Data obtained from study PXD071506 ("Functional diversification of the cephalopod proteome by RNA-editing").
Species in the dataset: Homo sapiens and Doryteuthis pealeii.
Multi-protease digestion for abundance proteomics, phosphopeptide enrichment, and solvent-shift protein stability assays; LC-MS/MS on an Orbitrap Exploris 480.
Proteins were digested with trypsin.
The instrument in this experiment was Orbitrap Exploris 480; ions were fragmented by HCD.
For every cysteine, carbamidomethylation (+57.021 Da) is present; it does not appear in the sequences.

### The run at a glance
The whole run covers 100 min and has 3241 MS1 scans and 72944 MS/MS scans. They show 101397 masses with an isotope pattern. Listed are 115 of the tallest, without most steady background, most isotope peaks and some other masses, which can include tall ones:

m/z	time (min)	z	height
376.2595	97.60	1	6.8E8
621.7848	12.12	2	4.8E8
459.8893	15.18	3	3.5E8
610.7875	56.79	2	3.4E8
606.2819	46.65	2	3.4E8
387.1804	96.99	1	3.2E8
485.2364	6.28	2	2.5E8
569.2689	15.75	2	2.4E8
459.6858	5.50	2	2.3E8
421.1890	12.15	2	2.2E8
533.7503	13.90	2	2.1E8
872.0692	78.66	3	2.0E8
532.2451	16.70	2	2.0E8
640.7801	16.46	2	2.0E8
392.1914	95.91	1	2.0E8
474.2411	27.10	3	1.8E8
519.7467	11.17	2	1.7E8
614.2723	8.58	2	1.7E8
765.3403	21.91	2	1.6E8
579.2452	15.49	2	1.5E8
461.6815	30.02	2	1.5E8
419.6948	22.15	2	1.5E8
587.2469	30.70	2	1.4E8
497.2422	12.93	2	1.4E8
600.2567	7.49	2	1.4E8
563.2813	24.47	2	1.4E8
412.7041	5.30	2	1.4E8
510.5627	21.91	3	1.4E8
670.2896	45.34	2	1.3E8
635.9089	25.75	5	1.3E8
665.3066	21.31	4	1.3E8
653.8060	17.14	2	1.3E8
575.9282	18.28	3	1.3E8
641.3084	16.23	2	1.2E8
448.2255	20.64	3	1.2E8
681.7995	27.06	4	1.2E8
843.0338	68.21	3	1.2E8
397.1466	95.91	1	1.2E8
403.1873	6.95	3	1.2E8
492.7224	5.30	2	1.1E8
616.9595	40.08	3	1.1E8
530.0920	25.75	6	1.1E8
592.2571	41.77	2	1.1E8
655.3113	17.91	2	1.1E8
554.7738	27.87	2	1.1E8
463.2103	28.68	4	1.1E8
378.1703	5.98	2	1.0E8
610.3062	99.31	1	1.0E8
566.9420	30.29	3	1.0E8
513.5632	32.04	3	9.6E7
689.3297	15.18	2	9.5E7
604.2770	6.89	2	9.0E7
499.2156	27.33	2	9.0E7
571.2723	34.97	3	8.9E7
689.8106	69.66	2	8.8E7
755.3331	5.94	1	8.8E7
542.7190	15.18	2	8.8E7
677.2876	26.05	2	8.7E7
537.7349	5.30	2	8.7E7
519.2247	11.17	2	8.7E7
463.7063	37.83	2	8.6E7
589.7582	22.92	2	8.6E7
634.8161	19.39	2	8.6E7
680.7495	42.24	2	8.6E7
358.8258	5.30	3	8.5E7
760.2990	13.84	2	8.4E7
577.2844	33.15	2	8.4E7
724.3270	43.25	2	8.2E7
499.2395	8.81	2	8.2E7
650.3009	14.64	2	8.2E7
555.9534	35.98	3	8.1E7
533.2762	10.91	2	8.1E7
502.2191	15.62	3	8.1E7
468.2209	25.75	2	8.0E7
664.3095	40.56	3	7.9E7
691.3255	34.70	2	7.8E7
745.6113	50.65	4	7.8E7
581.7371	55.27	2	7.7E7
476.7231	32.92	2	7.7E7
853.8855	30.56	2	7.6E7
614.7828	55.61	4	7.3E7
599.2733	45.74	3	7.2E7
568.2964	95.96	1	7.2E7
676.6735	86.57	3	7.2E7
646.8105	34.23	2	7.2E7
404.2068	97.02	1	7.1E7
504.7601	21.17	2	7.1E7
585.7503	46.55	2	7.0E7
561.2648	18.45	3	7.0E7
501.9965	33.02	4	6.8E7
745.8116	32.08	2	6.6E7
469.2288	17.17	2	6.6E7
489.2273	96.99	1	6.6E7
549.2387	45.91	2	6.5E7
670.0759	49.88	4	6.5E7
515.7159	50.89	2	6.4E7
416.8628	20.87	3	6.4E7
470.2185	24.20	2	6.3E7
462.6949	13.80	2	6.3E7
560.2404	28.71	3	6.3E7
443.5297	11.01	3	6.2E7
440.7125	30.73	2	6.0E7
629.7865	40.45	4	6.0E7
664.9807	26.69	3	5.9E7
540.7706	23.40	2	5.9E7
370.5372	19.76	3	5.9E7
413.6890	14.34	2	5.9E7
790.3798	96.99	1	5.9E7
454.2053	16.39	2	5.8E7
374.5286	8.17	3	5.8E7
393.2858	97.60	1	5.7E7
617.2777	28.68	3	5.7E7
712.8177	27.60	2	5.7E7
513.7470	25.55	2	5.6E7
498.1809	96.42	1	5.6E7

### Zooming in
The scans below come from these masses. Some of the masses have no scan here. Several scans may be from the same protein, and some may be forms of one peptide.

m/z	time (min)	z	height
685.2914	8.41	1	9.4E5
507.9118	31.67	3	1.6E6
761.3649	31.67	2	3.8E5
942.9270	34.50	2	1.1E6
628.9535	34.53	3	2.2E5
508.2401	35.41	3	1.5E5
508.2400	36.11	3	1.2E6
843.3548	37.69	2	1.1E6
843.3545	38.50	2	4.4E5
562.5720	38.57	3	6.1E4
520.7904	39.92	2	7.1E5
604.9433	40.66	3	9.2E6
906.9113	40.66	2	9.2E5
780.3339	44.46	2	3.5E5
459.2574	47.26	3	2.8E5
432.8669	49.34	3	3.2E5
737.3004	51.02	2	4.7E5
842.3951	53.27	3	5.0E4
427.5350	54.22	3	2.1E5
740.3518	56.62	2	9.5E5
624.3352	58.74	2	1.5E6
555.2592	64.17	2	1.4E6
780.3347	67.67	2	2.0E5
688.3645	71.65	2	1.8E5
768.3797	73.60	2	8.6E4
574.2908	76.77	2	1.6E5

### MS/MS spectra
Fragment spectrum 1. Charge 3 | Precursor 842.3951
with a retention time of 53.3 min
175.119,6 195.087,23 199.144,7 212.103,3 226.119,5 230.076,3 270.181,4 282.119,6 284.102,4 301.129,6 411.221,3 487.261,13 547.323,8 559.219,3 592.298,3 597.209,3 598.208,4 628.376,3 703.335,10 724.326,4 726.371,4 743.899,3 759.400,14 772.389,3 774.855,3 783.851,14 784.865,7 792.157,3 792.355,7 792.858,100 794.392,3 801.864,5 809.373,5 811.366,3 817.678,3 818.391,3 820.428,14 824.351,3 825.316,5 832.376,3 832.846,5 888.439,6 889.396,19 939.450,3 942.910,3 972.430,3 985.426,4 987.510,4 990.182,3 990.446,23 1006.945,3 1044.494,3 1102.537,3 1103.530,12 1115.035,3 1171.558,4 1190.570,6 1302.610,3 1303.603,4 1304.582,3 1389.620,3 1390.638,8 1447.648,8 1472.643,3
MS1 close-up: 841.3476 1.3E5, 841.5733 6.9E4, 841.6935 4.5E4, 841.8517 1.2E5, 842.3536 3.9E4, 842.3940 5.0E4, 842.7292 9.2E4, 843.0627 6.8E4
Annotation: 175.12 y1, 199.14 b2, 270.18 b3, 487.26 y4, 703.34 y6, 809.37 y22+++, 832.38 y7, 889.40 y8, 972.43 y9-H2O, 990.45 y9, 1103.53 y10, 1115.04 y21-H3PO4++, 1190.57 y11
Possible sequences:
1. VVAAHS(+79.97)FKVDNSSLTGESEPQSR, 45%
2. VVAAHSFKVDNS(+79.97)SLTGESEPQSR, 45%
3. VVAAHSFKVDNSS(+79.97)LTGESEPQSR, 10%
Same sequence; the site is what is uncertain.

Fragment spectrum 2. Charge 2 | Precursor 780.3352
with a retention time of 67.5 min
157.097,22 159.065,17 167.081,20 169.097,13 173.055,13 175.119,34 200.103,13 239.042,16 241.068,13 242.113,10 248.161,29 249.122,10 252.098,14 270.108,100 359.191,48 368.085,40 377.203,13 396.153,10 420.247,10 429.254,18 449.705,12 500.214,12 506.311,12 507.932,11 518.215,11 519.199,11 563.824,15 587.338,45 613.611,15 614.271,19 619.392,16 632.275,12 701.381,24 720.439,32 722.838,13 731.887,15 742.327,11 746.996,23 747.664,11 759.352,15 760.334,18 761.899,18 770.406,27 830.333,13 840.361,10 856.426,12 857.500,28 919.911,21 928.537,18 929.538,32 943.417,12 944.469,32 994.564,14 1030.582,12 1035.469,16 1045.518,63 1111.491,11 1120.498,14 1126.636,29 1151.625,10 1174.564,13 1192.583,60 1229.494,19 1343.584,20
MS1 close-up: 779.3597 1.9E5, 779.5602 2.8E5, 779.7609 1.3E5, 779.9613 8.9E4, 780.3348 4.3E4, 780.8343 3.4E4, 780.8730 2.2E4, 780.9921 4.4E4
Annotation: 239.04 b2, 248.16 y2, 270.11 b3-H3PO4, 359.19 y3-H2O, 368.09 b3, 377.20 y3, 587.34 y5, 701.38 y6, 944.47 y8, 1045.52 y9, 1174.56 y10-H2O, 1192.58 y10
Possible sequences:
1. S(+79.97)AEFTNENPLETK, 99%

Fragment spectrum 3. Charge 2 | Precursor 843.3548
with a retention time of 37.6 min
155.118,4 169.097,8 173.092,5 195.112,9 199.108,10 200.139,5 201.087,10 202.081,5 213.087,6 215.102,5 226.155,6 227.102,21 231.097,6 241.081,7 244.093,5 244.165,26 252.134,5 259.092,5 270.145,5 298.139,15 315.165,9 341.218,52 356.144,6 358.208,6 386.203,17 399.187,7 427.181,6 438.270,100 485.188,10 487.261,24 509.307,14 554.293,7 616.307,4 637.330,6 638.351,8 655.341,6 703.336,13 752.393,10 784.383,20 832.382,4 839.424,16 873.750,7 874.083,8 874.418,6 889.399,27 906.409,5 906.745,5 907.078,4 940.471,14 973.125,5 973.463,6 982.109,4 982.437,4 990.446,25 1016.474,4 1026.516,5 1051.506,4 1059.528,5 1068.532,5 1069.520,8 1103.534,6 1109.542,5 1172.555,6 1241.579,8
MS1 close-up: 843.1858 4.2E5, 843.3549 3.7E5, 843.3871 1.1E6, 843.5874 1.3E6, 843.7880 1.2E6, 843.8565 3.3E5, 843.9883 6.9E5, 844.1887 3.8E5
Annotation: 215.10 b2, 487.26 y4, 616.31 y5, 703.34 y6, 832.38 y7, 889.40 y8, 990.45 y9, 1103.53 y10, 1172.56 y11-H3PO4
Possible sequences:
1. VDNSS(+79.97)LTGESEPQSR, 80%
2. VDNS(+79.97)SLTGESEPQSR, 20%
Same sequence; the site is what is uncertain.

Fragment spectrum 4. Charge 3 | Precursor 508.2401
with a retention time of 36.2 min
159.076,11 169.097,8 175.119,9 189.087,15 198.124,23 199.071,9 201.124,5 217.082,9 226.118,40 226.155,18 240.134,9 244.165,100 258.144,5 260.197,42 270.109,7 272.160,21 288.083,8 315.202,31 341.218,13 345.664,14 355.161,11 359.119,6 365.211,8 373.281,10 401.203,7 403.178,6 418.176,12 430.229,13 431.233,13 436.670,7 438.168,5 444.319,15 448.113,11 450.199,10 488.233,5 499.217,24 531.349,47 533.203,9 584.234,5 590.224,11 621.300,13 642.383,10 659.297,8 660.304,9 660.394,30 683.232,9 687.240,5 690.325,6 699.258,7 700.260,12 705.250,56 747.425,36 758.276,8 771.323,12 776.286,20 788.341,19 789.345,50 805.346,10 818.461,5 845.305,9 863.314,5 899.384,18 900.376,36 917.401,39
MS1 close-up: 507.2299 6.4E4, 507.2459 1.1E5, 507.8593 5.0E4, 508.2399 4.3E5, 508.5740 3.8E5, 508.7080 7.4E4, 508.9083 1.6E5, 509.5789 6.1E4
Annotation: 240.13 b2-H2O, 258.14 b2, 260.20 y2, 272.16 int SAL, 288.08 int N(+0.98)GD, 359.12 int N(+0.98)GDA, 365.21 y7-H2O++, 373.28 y3, 401.20 int ESAL, 418.18 b3, 444.32 y4, 448.11 int CN(+0.98)GD, 531.35 y5, 533.20 b4, 590.22 b5, 642.38 y6-H2O, 660.39 y6, 687.24 b6-H2O, 705.25 b6, 747.43 y7, 758.28 b7-H2O, 776.29 b7, 818.46 y8, 845.31 b8-H2O, 863.31 b8
Possible sequences:
1. KECN(+0.98)GDASESALLK, 99%

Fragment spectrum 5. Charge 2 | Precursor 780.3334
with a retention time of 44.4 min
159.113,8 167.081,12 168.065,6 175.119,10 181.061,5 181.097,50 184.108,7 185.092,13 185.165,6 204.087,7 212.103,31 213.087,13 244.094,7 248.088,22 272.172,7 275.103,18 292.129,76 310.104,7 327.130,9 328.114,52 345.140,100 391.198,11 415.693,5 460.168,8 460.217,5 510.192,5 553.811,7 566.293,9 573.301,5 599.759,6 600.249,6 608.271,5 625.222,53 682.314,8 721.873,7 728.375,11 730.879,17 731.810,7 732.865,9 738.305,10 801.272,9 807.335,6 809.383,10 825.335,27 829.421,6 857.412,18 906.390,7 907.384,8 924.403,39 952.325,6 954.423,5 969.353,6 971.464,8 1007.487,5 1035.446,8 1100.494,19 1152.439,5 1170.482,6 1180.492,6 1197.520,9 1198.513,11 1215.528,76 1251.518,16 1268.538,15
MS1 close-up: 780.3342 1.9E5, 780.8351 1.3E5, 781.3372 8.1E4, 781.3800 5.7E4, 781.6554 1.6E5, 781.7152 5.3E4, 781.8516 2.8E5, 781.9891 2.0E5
Annotation: 184.11 int PN-CO, 185.09 int DP-CO, 212.10 int PN, 213.09 int DP, 244.09 int EN, 248.09 y2, 275.10 b2-NH3, 292.13 b2, 327.13 y3-H2O, 328.11 y3-NH3, 345.14 y3, 391.20 b3, 460.17 y4, 460.22 b4-H2O, 510.19 int HENE, 573.30 b5-H2O, 599.76 b10-NH3++, 608.27 b10++, 728.38 b6, 829.42 a7, 857.41 b7, 952.33 y8-NH3, 954.42 b8-NH3, 969.35 y8, 971.46 b8, 1100.49 b9, 1152.44 y10-NH3, 1197.52 b10-H2O, 1198.51 b10-NH3, 1215.53 b10, 1251.52 y11-NH3, 1268.54 y11
Possible sequences:
1. YQVSIHENEDPND, 99%

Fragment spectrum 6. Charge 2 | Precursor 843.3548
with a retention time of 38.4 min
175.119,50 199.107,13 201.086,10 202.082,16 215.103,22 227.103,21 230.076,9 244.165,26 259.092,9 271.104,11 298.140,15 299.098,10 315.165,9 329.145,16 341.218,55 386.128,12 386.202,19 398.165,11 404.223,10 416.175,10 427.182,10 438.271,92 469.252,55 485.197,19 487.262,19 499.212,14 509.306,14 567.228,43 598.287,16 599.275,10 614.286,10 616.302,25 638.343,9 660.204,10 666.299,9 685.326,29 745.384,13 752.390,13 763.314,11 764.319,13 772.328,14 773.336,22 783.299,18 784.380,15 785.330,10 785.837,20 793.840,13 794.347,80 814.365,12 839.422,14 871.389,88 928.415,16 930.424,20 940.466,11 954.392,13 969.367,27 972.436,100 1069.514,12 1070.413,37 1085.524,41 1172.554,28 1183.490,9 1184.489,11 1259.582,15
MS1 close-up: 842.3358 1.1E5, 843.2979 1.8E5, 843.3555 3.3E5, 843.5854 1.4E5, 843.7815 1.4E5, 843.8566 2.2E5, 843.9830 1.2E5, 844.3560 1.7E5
Annotation: 175.12 y1, 199.11 int EP-CO, 202.08 int NS, 215.10 b2, 227.10 int EP, 230.08 int DN, 329.15 b3, 398.17 b4-H2O, 416.18 b4, 469.25 y4-H3PO4, 567.23 y4, 598.29 b6-H2O, 685.33 y6-H3PO4, 783.30 y6, 814.37 y7-H3PO4, 871.39 y8-H3PO4, 969.37 y8, 972.44 b10-H2O, 1070.41 y9, 1085.52 y10-H3PO4, 1172.55 y11-H3PO4, 1183.49 y10, 1184.49 y10 isotope, 1259.58 y12-H3PO4
Possible sequences:
1. VDNSSLTGESEPQS(+79.97)R, 95%

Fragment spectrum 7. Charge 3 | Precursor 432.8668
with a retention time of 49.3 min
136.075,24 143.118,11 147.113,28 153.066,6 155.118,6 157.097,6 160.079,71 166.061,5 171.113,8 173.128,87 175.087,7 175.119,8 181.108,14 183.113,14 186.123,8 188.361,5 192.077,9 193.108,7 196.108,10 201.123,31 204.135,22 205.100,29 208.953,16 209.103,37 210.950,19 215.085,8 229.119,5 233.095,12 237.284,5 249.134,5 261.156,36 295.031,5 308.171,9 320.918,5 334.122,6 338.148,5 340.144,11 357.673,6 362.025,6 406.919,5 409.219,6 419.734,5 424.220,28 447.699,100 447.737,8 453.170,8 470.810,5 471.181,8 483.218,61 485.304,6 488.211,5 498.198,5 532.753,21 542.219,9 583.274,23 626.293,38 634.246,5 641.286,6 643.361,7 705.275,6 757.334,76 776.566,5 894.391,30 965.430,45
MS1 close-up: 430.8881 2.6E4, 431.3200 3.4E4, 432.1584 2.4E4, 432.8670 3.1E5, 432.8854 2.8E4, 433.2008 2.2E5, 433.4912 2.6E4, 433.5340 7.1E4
Annotation: 136.08 immonium Y, 143.12 int VA-CO, 147.11 y1, 171.11 int VA, 173.13 int TV-CO, 181.11 int AH-CO, 183.11 int TV-H2O, 186.12 y2-H2O, 201.12 int TV, 204.14 y2, 205.10 a2, 209.10 int AH, 215.09 b2-H2O, 233.10 b2, 261.16 y3, 308.17 int VAH, 334.12 int MW(+15.99), 340.14 int AHM, 409.22 int TVAH, 424.22 y4, 447.70 y7++, 471.18 int HMW(+15.99), 483.22 y8++, 532.75 y9++, 542.22 int AHMW(+15.99), 583.27 y10++, 626.29 y5, 634.25 int HMW(+15.99)Y, 757.33 y6, 894.39 y7, 965.43 y8
Possible sequences:
1. MTVAHMW(+15.99)YGGK, 90%
2. MTVAHM(+15.99)WYGGK, 10%
Same sequence; the site is what is uncertain.

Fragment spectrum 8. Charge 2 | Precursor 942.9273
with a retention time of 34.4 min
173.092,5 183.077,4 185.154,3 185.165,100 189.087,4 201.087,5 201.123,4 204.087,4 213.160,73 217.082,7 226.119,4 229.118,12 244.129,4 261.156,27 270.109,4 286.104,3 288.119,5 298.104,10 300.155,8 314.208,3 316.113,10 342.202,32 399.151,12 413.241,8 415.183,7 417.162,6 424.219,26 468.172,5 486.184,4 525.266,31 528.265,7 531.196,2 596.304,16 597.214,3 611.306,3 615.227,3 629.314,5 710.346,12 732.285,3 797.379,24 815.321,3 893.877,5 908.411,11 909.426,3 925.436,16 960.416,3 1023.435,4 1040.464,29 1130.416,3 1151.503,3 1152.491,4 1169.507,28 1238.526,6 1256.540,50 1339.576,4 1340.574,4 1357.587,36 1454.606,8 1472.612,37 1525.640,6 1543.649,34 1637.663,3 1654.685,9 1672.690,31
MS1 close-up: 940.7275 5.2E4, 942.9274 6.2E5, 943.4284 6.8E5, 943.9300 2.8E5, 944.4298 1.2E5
Annotation: 173.09 int AT, 183.08 int EA-H2O, 185.17 a2, 189.09 int TS, 201.09 int EA, 201.12 int VE-CO, 213.16 b2, 217.08 int DT, 229.12 int VE, 244.13 y2-NH3, 261.16 y2, 270.11 int ADT-H2O, 288.12 int ADT, 298.10 int EAD-H2O, 300.16 int VEA, 314.21 a3, 316.11 int EAD, 342.20 b3, 413.24 b4, 415.18 int VEAD, 417.16 int EADT, 424.22 y3, 525.27 y4, 528.27 b5, 596.30 y5, 611.31 b6-H2O, 629.31 b6, 710.35 y6, 797.38 y7, 908.41 y8-NH3, 925.44 y8, 960.42 b9, 1023.44 y9-NH3, 1040.46 y9, 1151.50 y10-H2O, 1169.51 y10, 1238.53 y11-H2O, 1256.54 y11, 1339.58 y12-H2O, 1340.57 y12-H2O isotope, 1357.59 y12, 1454.61 y13-H2O, 1472.61 y13, 1525.64 y14-H2O, 1543.65 y14, 1654.69 y15-H2O, 1672.69 y15
Possible sequences:
1. IVEADTSEDQSNATYNK, 99%

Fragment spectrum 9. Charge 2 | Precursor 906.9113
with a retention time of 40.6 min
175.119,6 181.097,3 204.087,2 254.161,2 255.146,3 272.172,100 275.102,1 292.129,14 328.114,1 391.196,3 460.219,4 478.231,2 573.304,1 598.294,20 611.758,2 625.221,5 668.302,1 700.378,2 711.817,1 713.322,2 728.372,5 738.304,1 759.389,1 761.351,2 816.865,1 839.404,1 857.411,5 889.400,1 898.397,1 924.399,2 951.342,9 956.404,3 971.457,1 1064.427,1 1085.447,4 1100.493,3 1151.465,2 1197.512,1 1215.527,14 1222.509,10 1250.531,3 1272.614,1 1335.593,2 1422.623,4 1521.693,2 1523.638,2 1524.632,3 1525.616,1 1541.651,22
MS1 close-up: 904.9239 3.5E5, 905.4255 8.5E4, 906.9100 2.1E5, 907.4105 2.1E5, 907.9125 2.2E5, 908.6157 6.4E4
Against scan 5, the neutral mass is about 253.16 Da heavier. The peaks in common include scan 5's b2, b3, b6, b7, b8, b9 and b10. Shifted by that mass: scan 5's y3 to 598.29 (y5 here), y4 to 713.32 (y6 here), y8 to 1222.51 (y10 here), y11 to 1521.69 (y13 here).
Annotation: 175.12 y1, 254.16 y2-H2O, 255.15 y2-NH3, 272.17 y2, 275.10 b2-NH3, 292.13 b2, 391.20 b3, 460.22 b4-H2O, 478.23 b4, 573.30 b5-H2O, 598.29 y5, 611.76 y10++, 668.30 y11++, 700.38 a6, 711.82 y12++, 713.32 y6, 728.37 b6, 761.35 y13++, 816.87 y14-NH3++, 839.40 b7-H2O, 857.41 b7, 898.40 p-NH3++, 956.40 y8, 971.46 b8, 1085.45 y9, 1100.49 b9, 1197.51 b10-H2O, 1215.53 b10, 1222.51 y10, 1335.59 y11, 1422.62 y12, 1521.69 y13, 1523.64 b13-H2O, 1524.63 b13-NH3, 1541.65 b13
Possible sequences:
1. YQVSIHENEDPNDPR, 99%

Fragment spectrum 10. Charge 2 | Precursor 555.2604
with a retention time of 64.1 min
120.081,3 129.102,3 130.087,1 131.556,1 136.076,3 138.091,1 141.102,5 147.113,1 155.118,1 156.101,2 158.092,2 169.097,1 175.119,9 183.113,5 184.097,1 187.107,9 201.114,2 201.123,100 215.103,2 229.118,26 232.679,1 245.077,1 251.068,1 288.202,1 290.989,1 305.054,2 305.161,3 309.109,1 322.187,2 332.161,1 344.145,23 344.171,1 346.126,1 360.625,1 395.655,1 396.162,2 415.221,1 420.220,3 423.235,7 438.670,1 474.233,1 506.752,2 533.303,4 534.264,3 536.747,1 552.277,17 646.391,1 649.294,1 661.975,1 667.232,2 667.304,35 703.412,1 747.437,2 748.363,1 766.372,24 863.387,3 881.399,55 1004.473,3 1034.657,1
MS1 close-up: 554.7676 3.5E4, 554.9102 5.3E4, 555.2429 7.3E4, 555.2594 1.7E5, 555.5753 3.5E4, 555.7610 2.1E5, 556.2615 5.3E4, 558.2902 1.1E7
Annotation: 120.08 immonium F, 158.09 y1-NH3, 175.12 y1, 187.11 int DV-CO, 201.12 a2, 215.10 int DV, 229.12 b2, 245.08 int DE, 305.16 y2-NH3, 322.19 y2, 344.15 b3, 346.13 int DET, 423.24 y3, 534.26 y4-H2O, 552.28 y4, 649.29 y5-H2O, 667.30 y5, 748.36 y6-H2O, 766.37 y6, 863.39 y7-H2O, 881.40 y7
Possible sequences:
1. DLDVDETFR, 98%

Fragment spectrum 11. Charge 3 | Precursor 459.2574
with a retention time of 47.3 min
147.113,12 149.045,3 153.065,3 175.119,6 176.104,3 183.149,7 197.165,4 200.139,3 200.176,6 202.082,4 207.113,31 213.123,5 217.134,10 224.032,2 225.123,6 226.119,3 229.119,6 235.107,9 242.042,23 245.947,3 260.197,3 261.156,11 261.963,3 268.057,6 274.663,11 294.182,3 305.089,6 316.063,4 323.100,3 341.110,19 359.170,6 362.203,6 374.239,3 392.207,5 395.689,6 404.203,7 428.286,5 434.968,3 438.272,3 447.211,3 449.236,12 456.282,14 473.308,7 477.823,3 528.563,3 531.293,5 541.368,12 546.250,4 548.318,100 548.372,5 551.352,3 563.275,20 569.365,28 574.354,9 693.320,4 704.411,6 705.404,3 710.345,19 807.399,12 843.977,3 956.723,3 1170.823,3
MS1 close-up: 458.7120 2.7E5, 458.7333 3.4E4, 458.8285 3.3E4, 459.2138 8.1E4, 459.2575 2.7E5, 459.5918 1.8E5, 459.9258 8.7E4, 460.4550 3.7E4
Annotation: 147.11 y1, 200.18 a2, 225.12 y4++, 261.16 y2, 359.17 int PFN, 362.20 y3, 395.69 y7-NH3++, 404.20 y7++, 428.29 a4, 438.27 b4-H2O, 449.24 y4, 456.28 b4, 541.37 a5, 546.25 y5-NH3, 551.35 b5-H2O, 563.28 y5, 569.37 b5, 693.32 y6-NH3, 710.35 y6, 807.40 y7
Possible sequences:
1. KVVEIPFNSTNK, 99%

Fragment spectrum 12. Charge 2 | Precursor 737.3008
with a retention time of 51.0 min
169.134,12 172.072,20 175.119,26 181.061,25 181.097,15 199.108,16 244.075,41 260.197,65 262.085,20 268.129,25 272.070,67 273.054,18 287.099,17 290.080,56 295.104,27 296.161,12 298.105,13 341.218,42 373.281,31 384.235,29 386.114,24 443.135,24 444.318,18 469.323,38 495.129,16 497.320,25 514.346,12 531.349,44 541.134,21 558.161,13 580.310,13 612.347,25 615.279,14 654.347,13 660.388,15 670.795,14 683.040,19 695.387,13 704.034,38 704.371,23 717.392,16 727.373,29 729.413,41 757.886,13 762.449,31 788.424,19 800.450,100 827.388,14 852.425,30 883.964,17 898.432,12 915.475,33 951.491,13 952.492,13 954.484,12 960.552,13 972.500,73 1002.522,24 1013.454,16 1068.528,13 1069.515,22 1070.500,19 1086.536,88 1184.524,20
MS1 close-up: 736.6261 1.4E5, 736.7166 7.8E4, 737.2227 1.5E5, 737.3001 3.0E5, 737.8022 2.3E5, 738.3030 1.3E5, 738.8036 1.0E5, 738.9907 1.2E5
Relative to scan 4, this peptide measures about 49.11 Da lighter. Shared peaks include scan 4's y2, y3, y4, y5 and y6.
Annotation: 172.07 int NG, 260.20 y2, 262.09 a2, 272.07 b2-H2O, 287.10 int NGD, 290.08 b2, 373.28 y3, 386.11 b3-H2O, 443.14 b4-H2O, 444.32 y4, 531.35 y5, 558.16 b5-H2O, 660.39 y6, 729.41 y7-H3PO4, 800.45 y8-H3PO4, 827.39 y7, 898.43 y8, 915.48 y9-H3PO4, 972.50 y10-H3PO4, 1013.45 y9, 1086.54 y11-H3PO4, 1184.52 y11
Possible sequences:
1. ECNGDAS(+79.97)ESALLK, 99%

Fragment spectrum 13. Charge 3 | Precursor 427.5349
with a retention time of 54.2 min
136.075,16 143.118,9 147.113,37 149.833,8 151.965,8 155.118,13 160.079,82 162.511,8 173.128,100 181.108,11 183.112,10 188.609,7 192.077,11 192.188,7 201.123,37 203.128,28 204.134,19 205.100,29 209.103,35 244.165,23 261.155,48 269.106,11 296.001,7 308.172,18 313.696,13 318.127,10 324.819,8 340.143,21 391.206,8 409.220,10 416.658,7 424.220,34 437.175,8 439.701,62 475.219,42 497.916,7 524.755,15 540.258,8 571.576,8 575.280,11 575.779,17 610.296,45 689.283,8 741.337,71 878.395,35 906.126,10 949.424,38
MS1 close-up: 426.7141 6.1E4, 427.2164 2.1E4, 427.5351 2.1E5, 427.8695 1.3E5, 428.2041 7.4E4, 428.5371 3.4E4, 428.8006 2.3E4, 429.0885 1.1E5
Against scan 7, the neutral mass is about 16.00 Da lighter. Shared peaks include that scan's y1, y2, y3 and y4. Shifted by that mass, divided by the ion's charge: scan 7's y5 to 610.30, y6 to 741.34, y7 to 878.40, y7++ to 439.70, y8 to 949.42.
Annotation: 136.08 immonium Y, 147.11 y1, 173.13 int TV-CO, 181.11 int AH-CO, 183.11 int TV-H2O, 201.12 int TV, 204.13 y2, 205.10 a2, 209.10 int AH, 261.16 y3, 269.11 int HM, 308.17 int VAH, 318.13 int MW, 340.14 int AHM, 409.22 int TVAH, 424.22 y4, 439.70 y7++, 475.22 y8++, 524.76 y9++, 540.26 b5, 575.28 y10++, 610.30 y5, 741.34 y6, 878.40 y7, 949.42 y8
Possible sequences:
1. MTVAHMWYGGK, 99%

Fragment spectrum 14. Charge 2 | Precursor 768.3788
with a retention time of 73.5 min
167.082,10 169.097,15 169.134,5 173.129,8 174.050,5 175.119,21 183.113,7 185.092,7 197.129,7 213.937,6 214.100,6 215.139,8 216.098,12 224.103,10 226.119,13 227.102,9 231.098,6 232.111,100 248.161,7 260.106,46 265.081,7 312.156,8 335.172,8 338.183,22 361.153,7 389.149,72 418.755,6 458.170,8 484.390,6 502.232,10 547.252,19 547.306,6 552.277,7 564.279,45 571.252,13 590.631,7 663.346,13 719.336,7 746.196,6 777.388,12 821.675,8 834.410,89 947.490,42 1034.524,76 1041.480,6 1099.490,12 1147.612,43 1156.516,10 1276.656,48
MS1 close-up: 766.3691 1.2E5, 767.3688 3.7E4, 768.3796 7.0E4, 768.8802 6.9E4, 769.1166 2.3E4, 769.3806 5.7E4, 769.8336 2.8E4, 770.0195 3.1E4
Annotation: 169.13 int VP-CO, 175.12 y1, 197.13 int VP, 227.10 int PE, 232.11 a2, 260.11 b2, 338.18 y2, 361.15 a3, 389.15 b3, 502.23 b4, 547.25 y4-NH3, 564.28 y4, 571.25 b5-H2O, 663.35 y5, 777.39 y6, 834.41 y7, 947.49 y8, 1034.52 y9, 1147.61 y10, 1276.66 y11
Possible sequences:
1. CVELSIGNVPEYR, 99%

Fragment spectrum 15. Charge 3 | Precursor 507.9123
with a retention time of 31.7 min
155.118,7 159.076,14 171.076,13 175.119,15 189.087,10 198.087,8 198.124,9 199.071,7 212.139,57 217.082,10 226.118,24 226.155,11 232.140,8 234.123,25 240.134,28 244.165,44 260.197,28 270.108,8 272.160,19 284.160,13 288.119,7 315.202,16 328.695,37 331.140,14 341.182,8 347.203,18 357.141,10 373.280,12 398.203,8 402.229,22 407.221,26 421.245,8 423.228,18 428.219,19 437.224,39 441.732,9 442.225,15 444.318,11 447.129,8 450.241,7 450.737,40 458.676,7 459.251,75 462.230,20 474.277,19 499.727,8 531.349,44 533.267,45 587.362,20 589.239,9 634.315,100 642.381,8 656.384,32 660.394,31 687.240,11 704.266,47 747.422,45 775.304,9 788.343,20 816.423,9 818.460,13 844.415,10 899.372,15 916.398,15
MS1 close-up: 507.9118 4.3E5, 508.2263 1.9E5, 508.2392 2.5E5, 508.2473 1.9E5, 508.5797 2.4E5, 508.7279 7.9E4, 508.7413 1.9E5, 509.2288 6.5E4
Against scan 4, the neutral mass is about 0.98 Da lighter. Shared peaks include scan 4's y2, y3, y4, y5, y6, y7 and y8. Shifted by that mass: scan 4's b5 to 589.24, b6 to 704.27, b7 to 775.30.
Annotation: 240.13 b2-H2O, 260.20 y2, 270.11 int ASE-H2O, 272.16 int SAL, 288.12 int ASE, 373.28 y3, 444.32 y4, 447.13 int CNGD, 531.35 y5, 589.24 b5, 642.38 y6-H2O, 660.39 y6, 687.24 b6-NH3, 704.27 b6, 747.42 y7, 775.30 b7, 818.46 y8
Possible sequences:
1. KECNGDASESALLK, 99%

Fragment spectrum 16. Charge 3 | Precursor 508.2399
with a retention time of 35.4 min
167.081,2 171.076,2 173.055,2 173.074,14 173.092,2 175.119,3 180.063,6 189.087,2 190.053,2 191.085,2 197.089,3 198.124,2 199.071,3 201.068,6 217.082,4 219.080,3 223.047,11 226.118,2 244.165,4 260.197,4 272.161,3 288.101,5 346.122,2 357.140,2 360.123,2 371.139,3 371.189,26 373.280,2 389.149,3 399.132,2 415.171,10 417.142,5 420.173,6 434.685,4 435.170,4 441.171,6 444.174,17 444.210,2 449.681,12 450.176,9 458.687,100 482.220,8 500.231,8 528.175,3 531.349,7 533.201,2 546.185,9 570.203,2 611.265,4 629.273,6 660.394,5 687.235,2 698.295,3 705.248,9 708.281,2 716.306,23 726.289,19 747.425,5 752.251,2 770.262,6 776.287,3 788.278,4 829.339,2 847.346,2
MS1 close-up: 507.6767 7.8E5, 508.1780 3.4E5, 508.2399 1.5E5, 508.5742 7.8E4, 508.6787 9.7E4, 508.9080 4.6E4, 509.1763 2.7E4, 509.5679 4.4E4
The same precursor as scan 4. Shared peaks include that scan's b4, b6, b7, y2, y3, y5, y6 and y7.
Annotation: 260.20 y2, 373.28 y3, 531.35 y5, 533.20 b4, 660.39 y6, 687.24 b6-H2O, 705.25 b6, 747.43 y7, 776.29 b7
Possible sequences:
1. KECN(+0.98)GDASESALLK, 85%

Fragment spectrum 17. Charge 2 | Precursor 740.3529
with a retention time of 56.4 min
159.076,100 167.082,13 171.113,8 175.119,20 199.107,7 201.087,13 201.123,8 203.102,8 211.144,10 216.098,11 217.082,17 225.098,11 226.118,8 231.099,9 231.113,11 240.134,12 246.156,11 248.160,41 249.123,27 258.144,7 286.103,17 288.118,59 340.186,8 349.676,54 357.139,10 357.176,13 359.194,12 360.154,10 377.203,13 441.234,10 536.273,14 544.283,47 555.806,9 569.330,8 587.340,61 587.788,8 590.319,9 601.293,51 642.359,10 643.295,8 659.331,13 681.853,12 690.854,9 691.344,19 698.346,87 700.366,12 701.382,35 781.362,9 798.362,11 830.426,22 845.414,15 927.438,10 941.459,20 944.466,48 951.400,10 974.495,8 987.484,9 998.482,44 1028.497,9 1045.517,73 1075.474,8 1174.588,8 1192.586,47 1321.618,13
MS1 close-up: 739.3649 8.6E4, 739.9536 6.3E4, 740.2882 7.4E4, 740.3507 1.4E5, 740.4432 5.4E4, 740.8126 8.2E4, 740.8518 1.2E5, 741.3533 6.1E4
Compared with scan 2, this peptide measures about 79.96 Da lighter. Shared peaks include that scan's y2, y3, y5, y6, y8, y9 and y10. Moved by the same mass: scan 2's b2 to 159.08, b3 to 288.12.
Annotation: 159.08 b2, 201.09 int AE, 203.10 int ET-CO, 211.14 int PL, 216.10 int TN, 231.10 int ET, 231.11 int FT-H2O, 248.16 y2, 249.12 int FT, 288.12 b3, 340.19 int PLE, 359.19 y3-H2O, 377.20 y3, 441.23 int PLET, 569.33 y5-H2O, 587.34 y5, 587.79 y10-H2O++, 701.38 y6, 830.43 y7, 927.44 y8-NH3, 944.47 y8, 1028.50 y9-NH3, 1045.52 y9, 1192.59 y10, 1321.62 y11
Possible sequences:
1. SAEFTNENPLETK, 99%

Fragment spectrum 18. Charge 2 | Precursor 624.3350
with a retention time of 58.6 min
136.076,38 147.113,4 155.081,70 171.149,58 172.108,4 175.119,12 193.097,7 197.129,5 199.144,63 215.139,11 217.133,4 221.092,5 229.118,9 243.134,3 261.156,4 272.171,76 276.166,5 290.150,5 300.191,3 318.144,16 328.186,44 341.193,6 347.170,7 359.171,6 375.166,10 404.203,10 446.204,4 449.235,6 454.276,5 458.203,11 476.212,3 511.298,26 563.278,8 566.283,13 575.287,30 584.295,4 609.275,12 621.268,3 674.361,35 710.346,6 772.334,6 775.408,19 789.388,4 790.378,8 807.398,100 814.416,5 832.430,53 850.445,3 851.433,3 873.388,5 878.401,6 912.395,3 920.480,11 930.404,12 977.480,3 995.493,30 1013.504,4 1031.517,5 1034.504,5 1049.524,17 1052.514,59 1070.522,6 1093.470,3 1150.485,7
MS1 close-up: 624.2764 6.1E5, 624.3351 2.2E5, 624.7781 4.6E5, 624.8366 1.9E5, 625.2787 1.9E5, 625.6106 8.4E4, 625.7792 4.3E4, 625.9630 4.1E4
Compared with scan 11, the neutral mass is about 128.09 Da lighter. Recurring here: that scan's y1, y2, y4, y5, y6, y7 and y7++. Moved by the same mass: that scan's b4 to 328.19 (b3 here).
Annotation: 147.11 y1, 171.15 a2, 199.14 b2, 261.16 y2, 300.19 a3, 328.19 b3, 359.17 int PFN, 404.20 y7++, 446.20 int PFNS, 449.24 y4, 563.28 y5, 566.28 y10-NH3++, 710.35 y6, 789.39 y7-H2O, 790.38 y7-NH3, 807.40 y7, 920.48 y8, 1031.52 y9-H2O, 1049.52 y9
Possible sequences:
1. VVEIPFNSTNK, 99%

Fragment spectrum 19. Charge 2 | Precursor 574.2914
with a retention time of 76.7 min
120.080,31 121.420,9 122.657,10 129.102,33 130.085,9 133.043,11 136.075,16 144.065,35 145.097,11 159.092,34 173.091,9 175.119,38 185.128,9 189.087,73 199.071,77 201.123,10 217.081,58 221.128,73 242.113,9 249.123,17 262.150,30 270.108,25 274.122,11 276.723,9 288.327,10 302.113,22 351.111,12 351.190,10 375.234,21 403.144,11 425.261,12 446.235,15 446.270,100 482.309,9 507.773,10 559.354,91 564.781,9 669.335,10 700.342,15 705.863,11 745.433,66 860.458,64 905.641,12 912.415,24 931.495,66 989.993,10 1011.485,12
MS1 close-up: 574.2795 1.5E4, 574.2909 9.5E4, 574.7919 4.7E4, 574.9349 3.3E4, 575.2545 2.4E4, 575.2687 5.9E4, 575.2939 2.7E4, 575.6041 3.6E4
Annotation: 145.10 int TA-CO, 159.09 immonium W, 173.09 int TA, 175.12 y1, 185.13 int IA, 189.09 a2, 199.07 b2-H2O, 201.12 int LS, 217.08 b2, 262.15 y2, 270.11 b3-H2O, 302.11 int DW, 375.23 y3, 403.14 b4, 446.27 y4, 507.77 y9-H2O++, 559.35 y5, 745.43 y6, 860.46 y7, 931.50 y8
Possible sequences:
1. DTADWIALSR, 99%

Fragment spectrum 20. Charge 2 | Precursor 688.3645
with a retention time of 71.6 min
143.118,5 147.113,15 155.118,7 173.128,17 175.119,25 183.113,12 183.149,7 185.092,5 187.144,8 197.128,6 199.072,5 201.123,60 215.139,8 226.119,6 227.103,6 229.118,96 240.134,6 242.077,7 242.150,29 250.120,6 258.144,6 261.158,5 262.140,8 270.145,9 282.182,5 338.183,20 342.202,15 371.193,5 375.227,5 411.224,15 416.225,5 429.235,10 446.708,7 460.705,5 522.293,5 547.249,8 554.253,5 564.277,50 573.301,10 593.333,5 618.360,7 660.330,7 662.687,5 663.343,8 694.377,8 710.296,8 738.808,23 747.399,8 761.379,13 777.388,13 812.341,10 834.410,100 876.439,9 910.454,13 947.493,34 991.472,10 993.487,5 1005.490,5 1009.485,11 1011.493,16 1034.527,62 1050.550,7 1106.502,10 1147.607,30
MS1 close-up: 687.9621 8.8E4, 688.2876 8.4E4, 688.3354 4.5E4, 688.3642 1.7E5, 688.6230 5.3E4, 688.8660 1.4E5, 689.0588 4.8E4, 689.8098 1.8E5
Against scan 14, this peptide measures about 160.03 Da lighter. Shared peaks include that scan's y2, y4, y5, y6, y7, y8, y9 and y10. Moved by the same mass: that scan's b3 to 229.12 (b2 here), b4 to 342.20 (b3 here).
Annotation: 175.12 y1, 197.13 int VP, 201.12 a2, 227.10 int PE, 229.12 b2, 240.13 int SIG-H2O, 258.14 int SIG, 338.18 y2, 342.20 b3, 411.22 b4-H2O, 429.24 b4, 547.25 y4-NH3, 564.28 y4, 663.34 y5, 777.39 y6, 834.41 y7, 947.49 y8, 1034.53 y9, 1147.61 y10
Possible sequences:
1. VELSIGNVPEYR, 99%

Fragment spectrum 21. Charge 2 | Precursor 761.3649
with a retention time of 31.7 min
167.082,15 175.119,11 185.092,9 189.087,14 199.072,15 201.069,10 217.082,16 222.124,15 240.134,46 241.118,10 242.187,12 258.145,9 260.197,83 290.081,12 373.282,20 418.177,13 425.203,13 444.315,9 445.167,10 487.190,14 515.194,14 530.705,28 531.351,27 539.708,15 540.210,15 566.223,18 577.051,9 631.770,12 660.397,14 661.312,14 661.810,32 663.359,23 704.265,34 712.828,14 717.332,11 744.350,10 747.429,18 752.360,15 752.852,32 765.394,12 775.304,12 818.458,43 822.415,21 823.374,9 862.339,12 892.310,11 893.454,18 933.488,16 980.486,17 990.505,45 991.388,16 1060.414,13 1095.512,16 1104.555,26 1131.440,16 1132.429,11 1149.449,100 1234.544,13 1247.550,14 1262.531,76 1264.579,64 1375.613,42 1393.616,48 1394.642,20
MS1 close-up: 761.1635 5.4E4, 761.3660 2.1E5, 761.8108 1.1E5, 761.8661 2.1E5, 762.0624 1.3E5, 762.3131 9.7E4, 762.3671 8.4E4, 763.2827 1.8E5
Same neutral mass as scan 15, in a different charge state and at about the same time. Shared peaks include that scan's b7, y2, y3, y4, y5, y6, y7 and y8.
Annotation: 189.09 int SE-CO, 199.07 int SE-H2O, 217.08 int SE, 240.13 b2-H2O, 241.12 b2-NH3, 242.19 y2-H2O, 258.15 b2, 260.20 y2, 290.08 int EC, 373.28 y3, 418.18 b3, 444.32 y4, 487.19 b9-H2O++, 515.19 b4-NH3, 530.71 b10-H2O++, 531.35 y5, 539.71 b10++, 540.21 b10++ isotope, 566.22 b11-H2O++, 631.77 b12++, 660.40 y6, 704.27 b6, 747.43 y7, 752.36 p-H2O++, 752.85 p-NH3++, 775.30 b7, 818.46 y8, 862.34 b8, 933.49 y9, 990.51 y10, 991.39 b9, 1060.41 b10-H2O, 1104.56 y11, 1131.44 b11-H2O, 1132.43 b11-NH3, 1149.45 b11, 1234.54 a12, 1247.55 y12-NH3, 1262.53 b12, 1264.58 y12, 1375.61 b13, 1393.62 y13
Possible sequences:
1. KECNGDASESALLK, 99%

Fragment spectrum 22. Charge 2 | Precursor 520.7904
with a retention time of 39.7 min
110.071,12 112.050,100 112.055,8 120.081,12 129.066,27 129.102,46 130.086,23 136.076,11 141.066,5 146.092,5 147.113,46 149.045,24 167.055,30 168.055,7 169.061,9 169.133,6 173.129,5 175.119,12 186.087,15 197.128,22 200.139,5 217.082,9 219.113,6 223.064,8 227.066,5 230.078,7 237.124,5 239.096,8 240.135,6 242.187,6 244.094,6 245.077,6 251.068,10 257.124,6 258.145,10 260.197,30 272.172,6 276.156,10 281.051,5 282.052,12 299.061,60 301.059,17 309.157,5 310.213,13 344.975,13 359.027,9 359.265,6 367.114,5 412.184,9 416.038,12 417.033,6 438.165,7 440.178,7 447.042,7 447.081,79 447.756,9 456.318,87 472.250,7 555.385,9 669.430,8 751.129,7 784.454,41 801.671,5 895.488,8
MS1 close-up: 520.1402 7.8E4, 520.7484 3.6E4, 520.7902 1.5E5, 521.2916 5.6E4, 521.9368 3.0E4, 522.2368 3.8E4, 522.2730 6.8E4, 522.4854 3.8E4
Annotation: 129.07 b2, 129.10 y1-H2O, 130.09 y1-NH3, 147.11 y1, 242.19 y2-H2O, 257.12 b3, 260.20 y2, 310.21 int PVL, 359.27 y3, 447.76 y8-H2O++, 456.32 y4, 555.39 y5, 669.43 y6, 784.45 y7, 895.49 y8-NH3
Possible sequences:
1. AGQDNVPVLK, 99%

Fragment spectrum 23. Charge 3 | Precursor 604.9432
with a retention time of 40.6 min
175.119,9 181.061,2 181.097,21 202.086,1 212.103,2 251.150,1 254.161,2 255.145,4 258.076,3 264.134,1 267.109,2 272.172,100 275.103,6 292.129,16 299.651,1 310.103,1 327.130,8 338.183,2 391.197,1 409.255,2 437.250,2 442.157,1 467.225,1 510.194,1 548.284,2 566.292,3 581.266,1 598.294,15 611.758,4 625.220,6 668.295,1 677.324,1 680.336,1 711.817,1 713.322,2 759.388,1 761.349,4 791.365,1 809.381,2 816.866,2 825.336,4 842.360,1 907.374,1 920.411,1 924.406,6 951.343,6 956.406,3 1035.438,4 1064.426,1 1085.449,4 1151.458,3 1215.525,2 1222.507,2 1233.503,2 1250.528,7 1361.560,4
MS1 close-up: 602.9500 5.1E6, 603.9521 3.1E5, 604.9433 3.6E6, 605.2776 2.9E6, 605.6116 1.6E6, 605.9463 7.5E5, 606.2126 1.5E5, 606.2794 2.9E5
The same neutral mass as scan 9, at another charge and at about the same time. The peaks in common include scan 9's y6, y8, y9, y10, y10++, y11++, y12++ and y13++.
Annotation: 175.12 y1, 212.10 int PN, 251.15 int IH, 254.16 y2-H2O, 255.15 y2-NH3, 264.13 a2, 267.11 int HE, 272.17 y2, 275.10 b2-NH3, 292.13 b2, 299.65 y5++, 327.13 int DPN, 338.18 int SIH, 391.20 b3, 437.25 int VSIH, 442.16 int DPND, 467.23 int SIHE, 510.19 int HENE, 581.27 y5-NH3, 598.29 y5, 611.76 y10++, 668.30 y11++, 711.82 y12++, 713.32 y6, 761.35 y13++, 816.87 y14-NH3++, 825.34 y7-NH3, 842.36 y7, 956.41 y8, 1085.45 y9, 1215.53 b10, 1222.51 y10
Possible sequences:
1. YQVSIHENEDPNDPR, 99%

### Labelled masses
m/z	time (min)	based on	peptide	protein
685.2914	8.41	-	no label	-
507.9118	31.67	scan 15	KECNGDASESALLK	Sodium/potassium-transporting ATPase subunit alpha (A4LAB2)
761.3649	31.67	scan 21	KECNGDASESALLK	Sodium/potassium-transporting ATPase subunit alpha (A4LAB2)
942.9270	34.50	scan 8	IVEADTSEDQSNATYNK	Sodium/potassium-transporting ATPase subunit alpha (A4LAB2)
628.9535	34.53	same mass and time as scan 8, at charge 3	IVEADTSEDQSNATYNK	Sodium/potassium-transporting ATPase subunit alpha (A4LAB2)
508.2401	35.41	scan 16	KECN(+0.98)GDASESALLK	Sodium/potassium-transporting ATPase subunit alpha (A4LAB2)
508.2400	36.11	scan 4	KECN(+0.98)GDASESALLK	Sodium/potassium-transporting ATPase subunit alpha (A4LAB2)
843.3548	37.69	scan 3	VDNSS(+79.97)LTGESEPQSR (site uncertain)	Sodium/potassium-transporting ATPase subunit alpha (A4LAB2)
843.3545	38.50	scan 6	VDNSSLTGESEPQS(+79.97)R	Sodium/potassium-transporting ATPase subunit alpha (A4LAB2)
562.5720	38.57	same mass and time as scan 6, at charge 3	VDNSSLTGESEPQS(+79.97)R	Sodium/potassium-transporting ATPase subunit alpha (A4LAB2)
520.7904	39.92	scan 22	AGQDNVPVLK	Sodium/potassium-transporting ATPase subunit alpha (A4LAB2)
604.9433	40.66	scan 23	YQVSIHENEDPNDPR	Sodium/potassium-transporting ATPase subunit alpha (A4LAB2)
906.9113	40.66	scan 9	YQVSIHENEDPNDPR	Sodium/potassium-transporting ATPase subunit alpha (A4LAB2)
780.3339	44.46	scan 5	YQVSIHENEDPND	Sodium/potassium-transporting ATPase subunit alpha (A4LAB2)
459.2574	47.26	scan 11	KVVEIPFNSTNK	Sodium/potassium-transporting ATPase subunit alpha (A4LAB2)
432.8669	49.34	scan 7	MTVAHMW(+15.99)YGGK (site uncertain)	Sodium/potassium-transporting ATPase subunit alpha (A4LAB2)
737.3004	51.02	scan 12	ECNGDAS(+79.97)ESALLK	Sodium/potassium-transporting ATPase subunit alpha (A4LAB2)
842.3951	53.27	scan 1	VVAAHS(+79.97)FKVDNSSLTGESEPQSR (site uncertain)	Sodium/potassium-transporting ATPase subunit alpha (A4LAB2)
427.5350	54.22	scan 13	MTVAHMWYGGK	Sodium/potassium-transporting ATPase subunit alpha (A4LAB2)
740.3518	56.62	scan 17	SAEFTNENPLETK	Sodium/potassium-transporting ATPase subunit alpha (A4LAB2)
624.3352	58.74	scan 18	VVEIPFNSTNK	Sodium/potassium-transporting ATPase subunit alpha (A4LAB2)
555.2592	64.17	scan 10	DLDVDETFR	Sodium/potassium-transporting ATPase subunit alpha (A4LAB2)
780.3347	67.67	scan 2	S(+79.97)AEFTNENPLETK	Sodium/potassium-transporting ATPase subunit alpha (A4LAB2)
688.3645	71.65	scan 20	VELSIGNVPEYR	Sodium/potassium-transporting ATPase subunit alpha (A4LAB2)
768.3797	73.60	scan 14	CVELSIGNVPEYR	Sodium/potassium-transporting ATPase subunit alpha (A4LAB2)
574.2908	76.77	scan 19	DTADWIALSR	Sodium/potassium-transporting ATPase subunit alpha (A4LAB2)

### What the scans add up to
- Scans 1, 2, 3, 4, 5, 6, 7, 8, 9, 10, 11, 12, 13, 14, 15, 16, 17, 18, 19, 20, 21, 22 and 23: 16 peptides of Sodium/potassium-transporting ATPase subunit alpha (A4LAB2, Doryteuthis pealeii). These scans cover residues 210-245, 391-428, 440-476, 481-507 and 532-540 of its 1028 residues.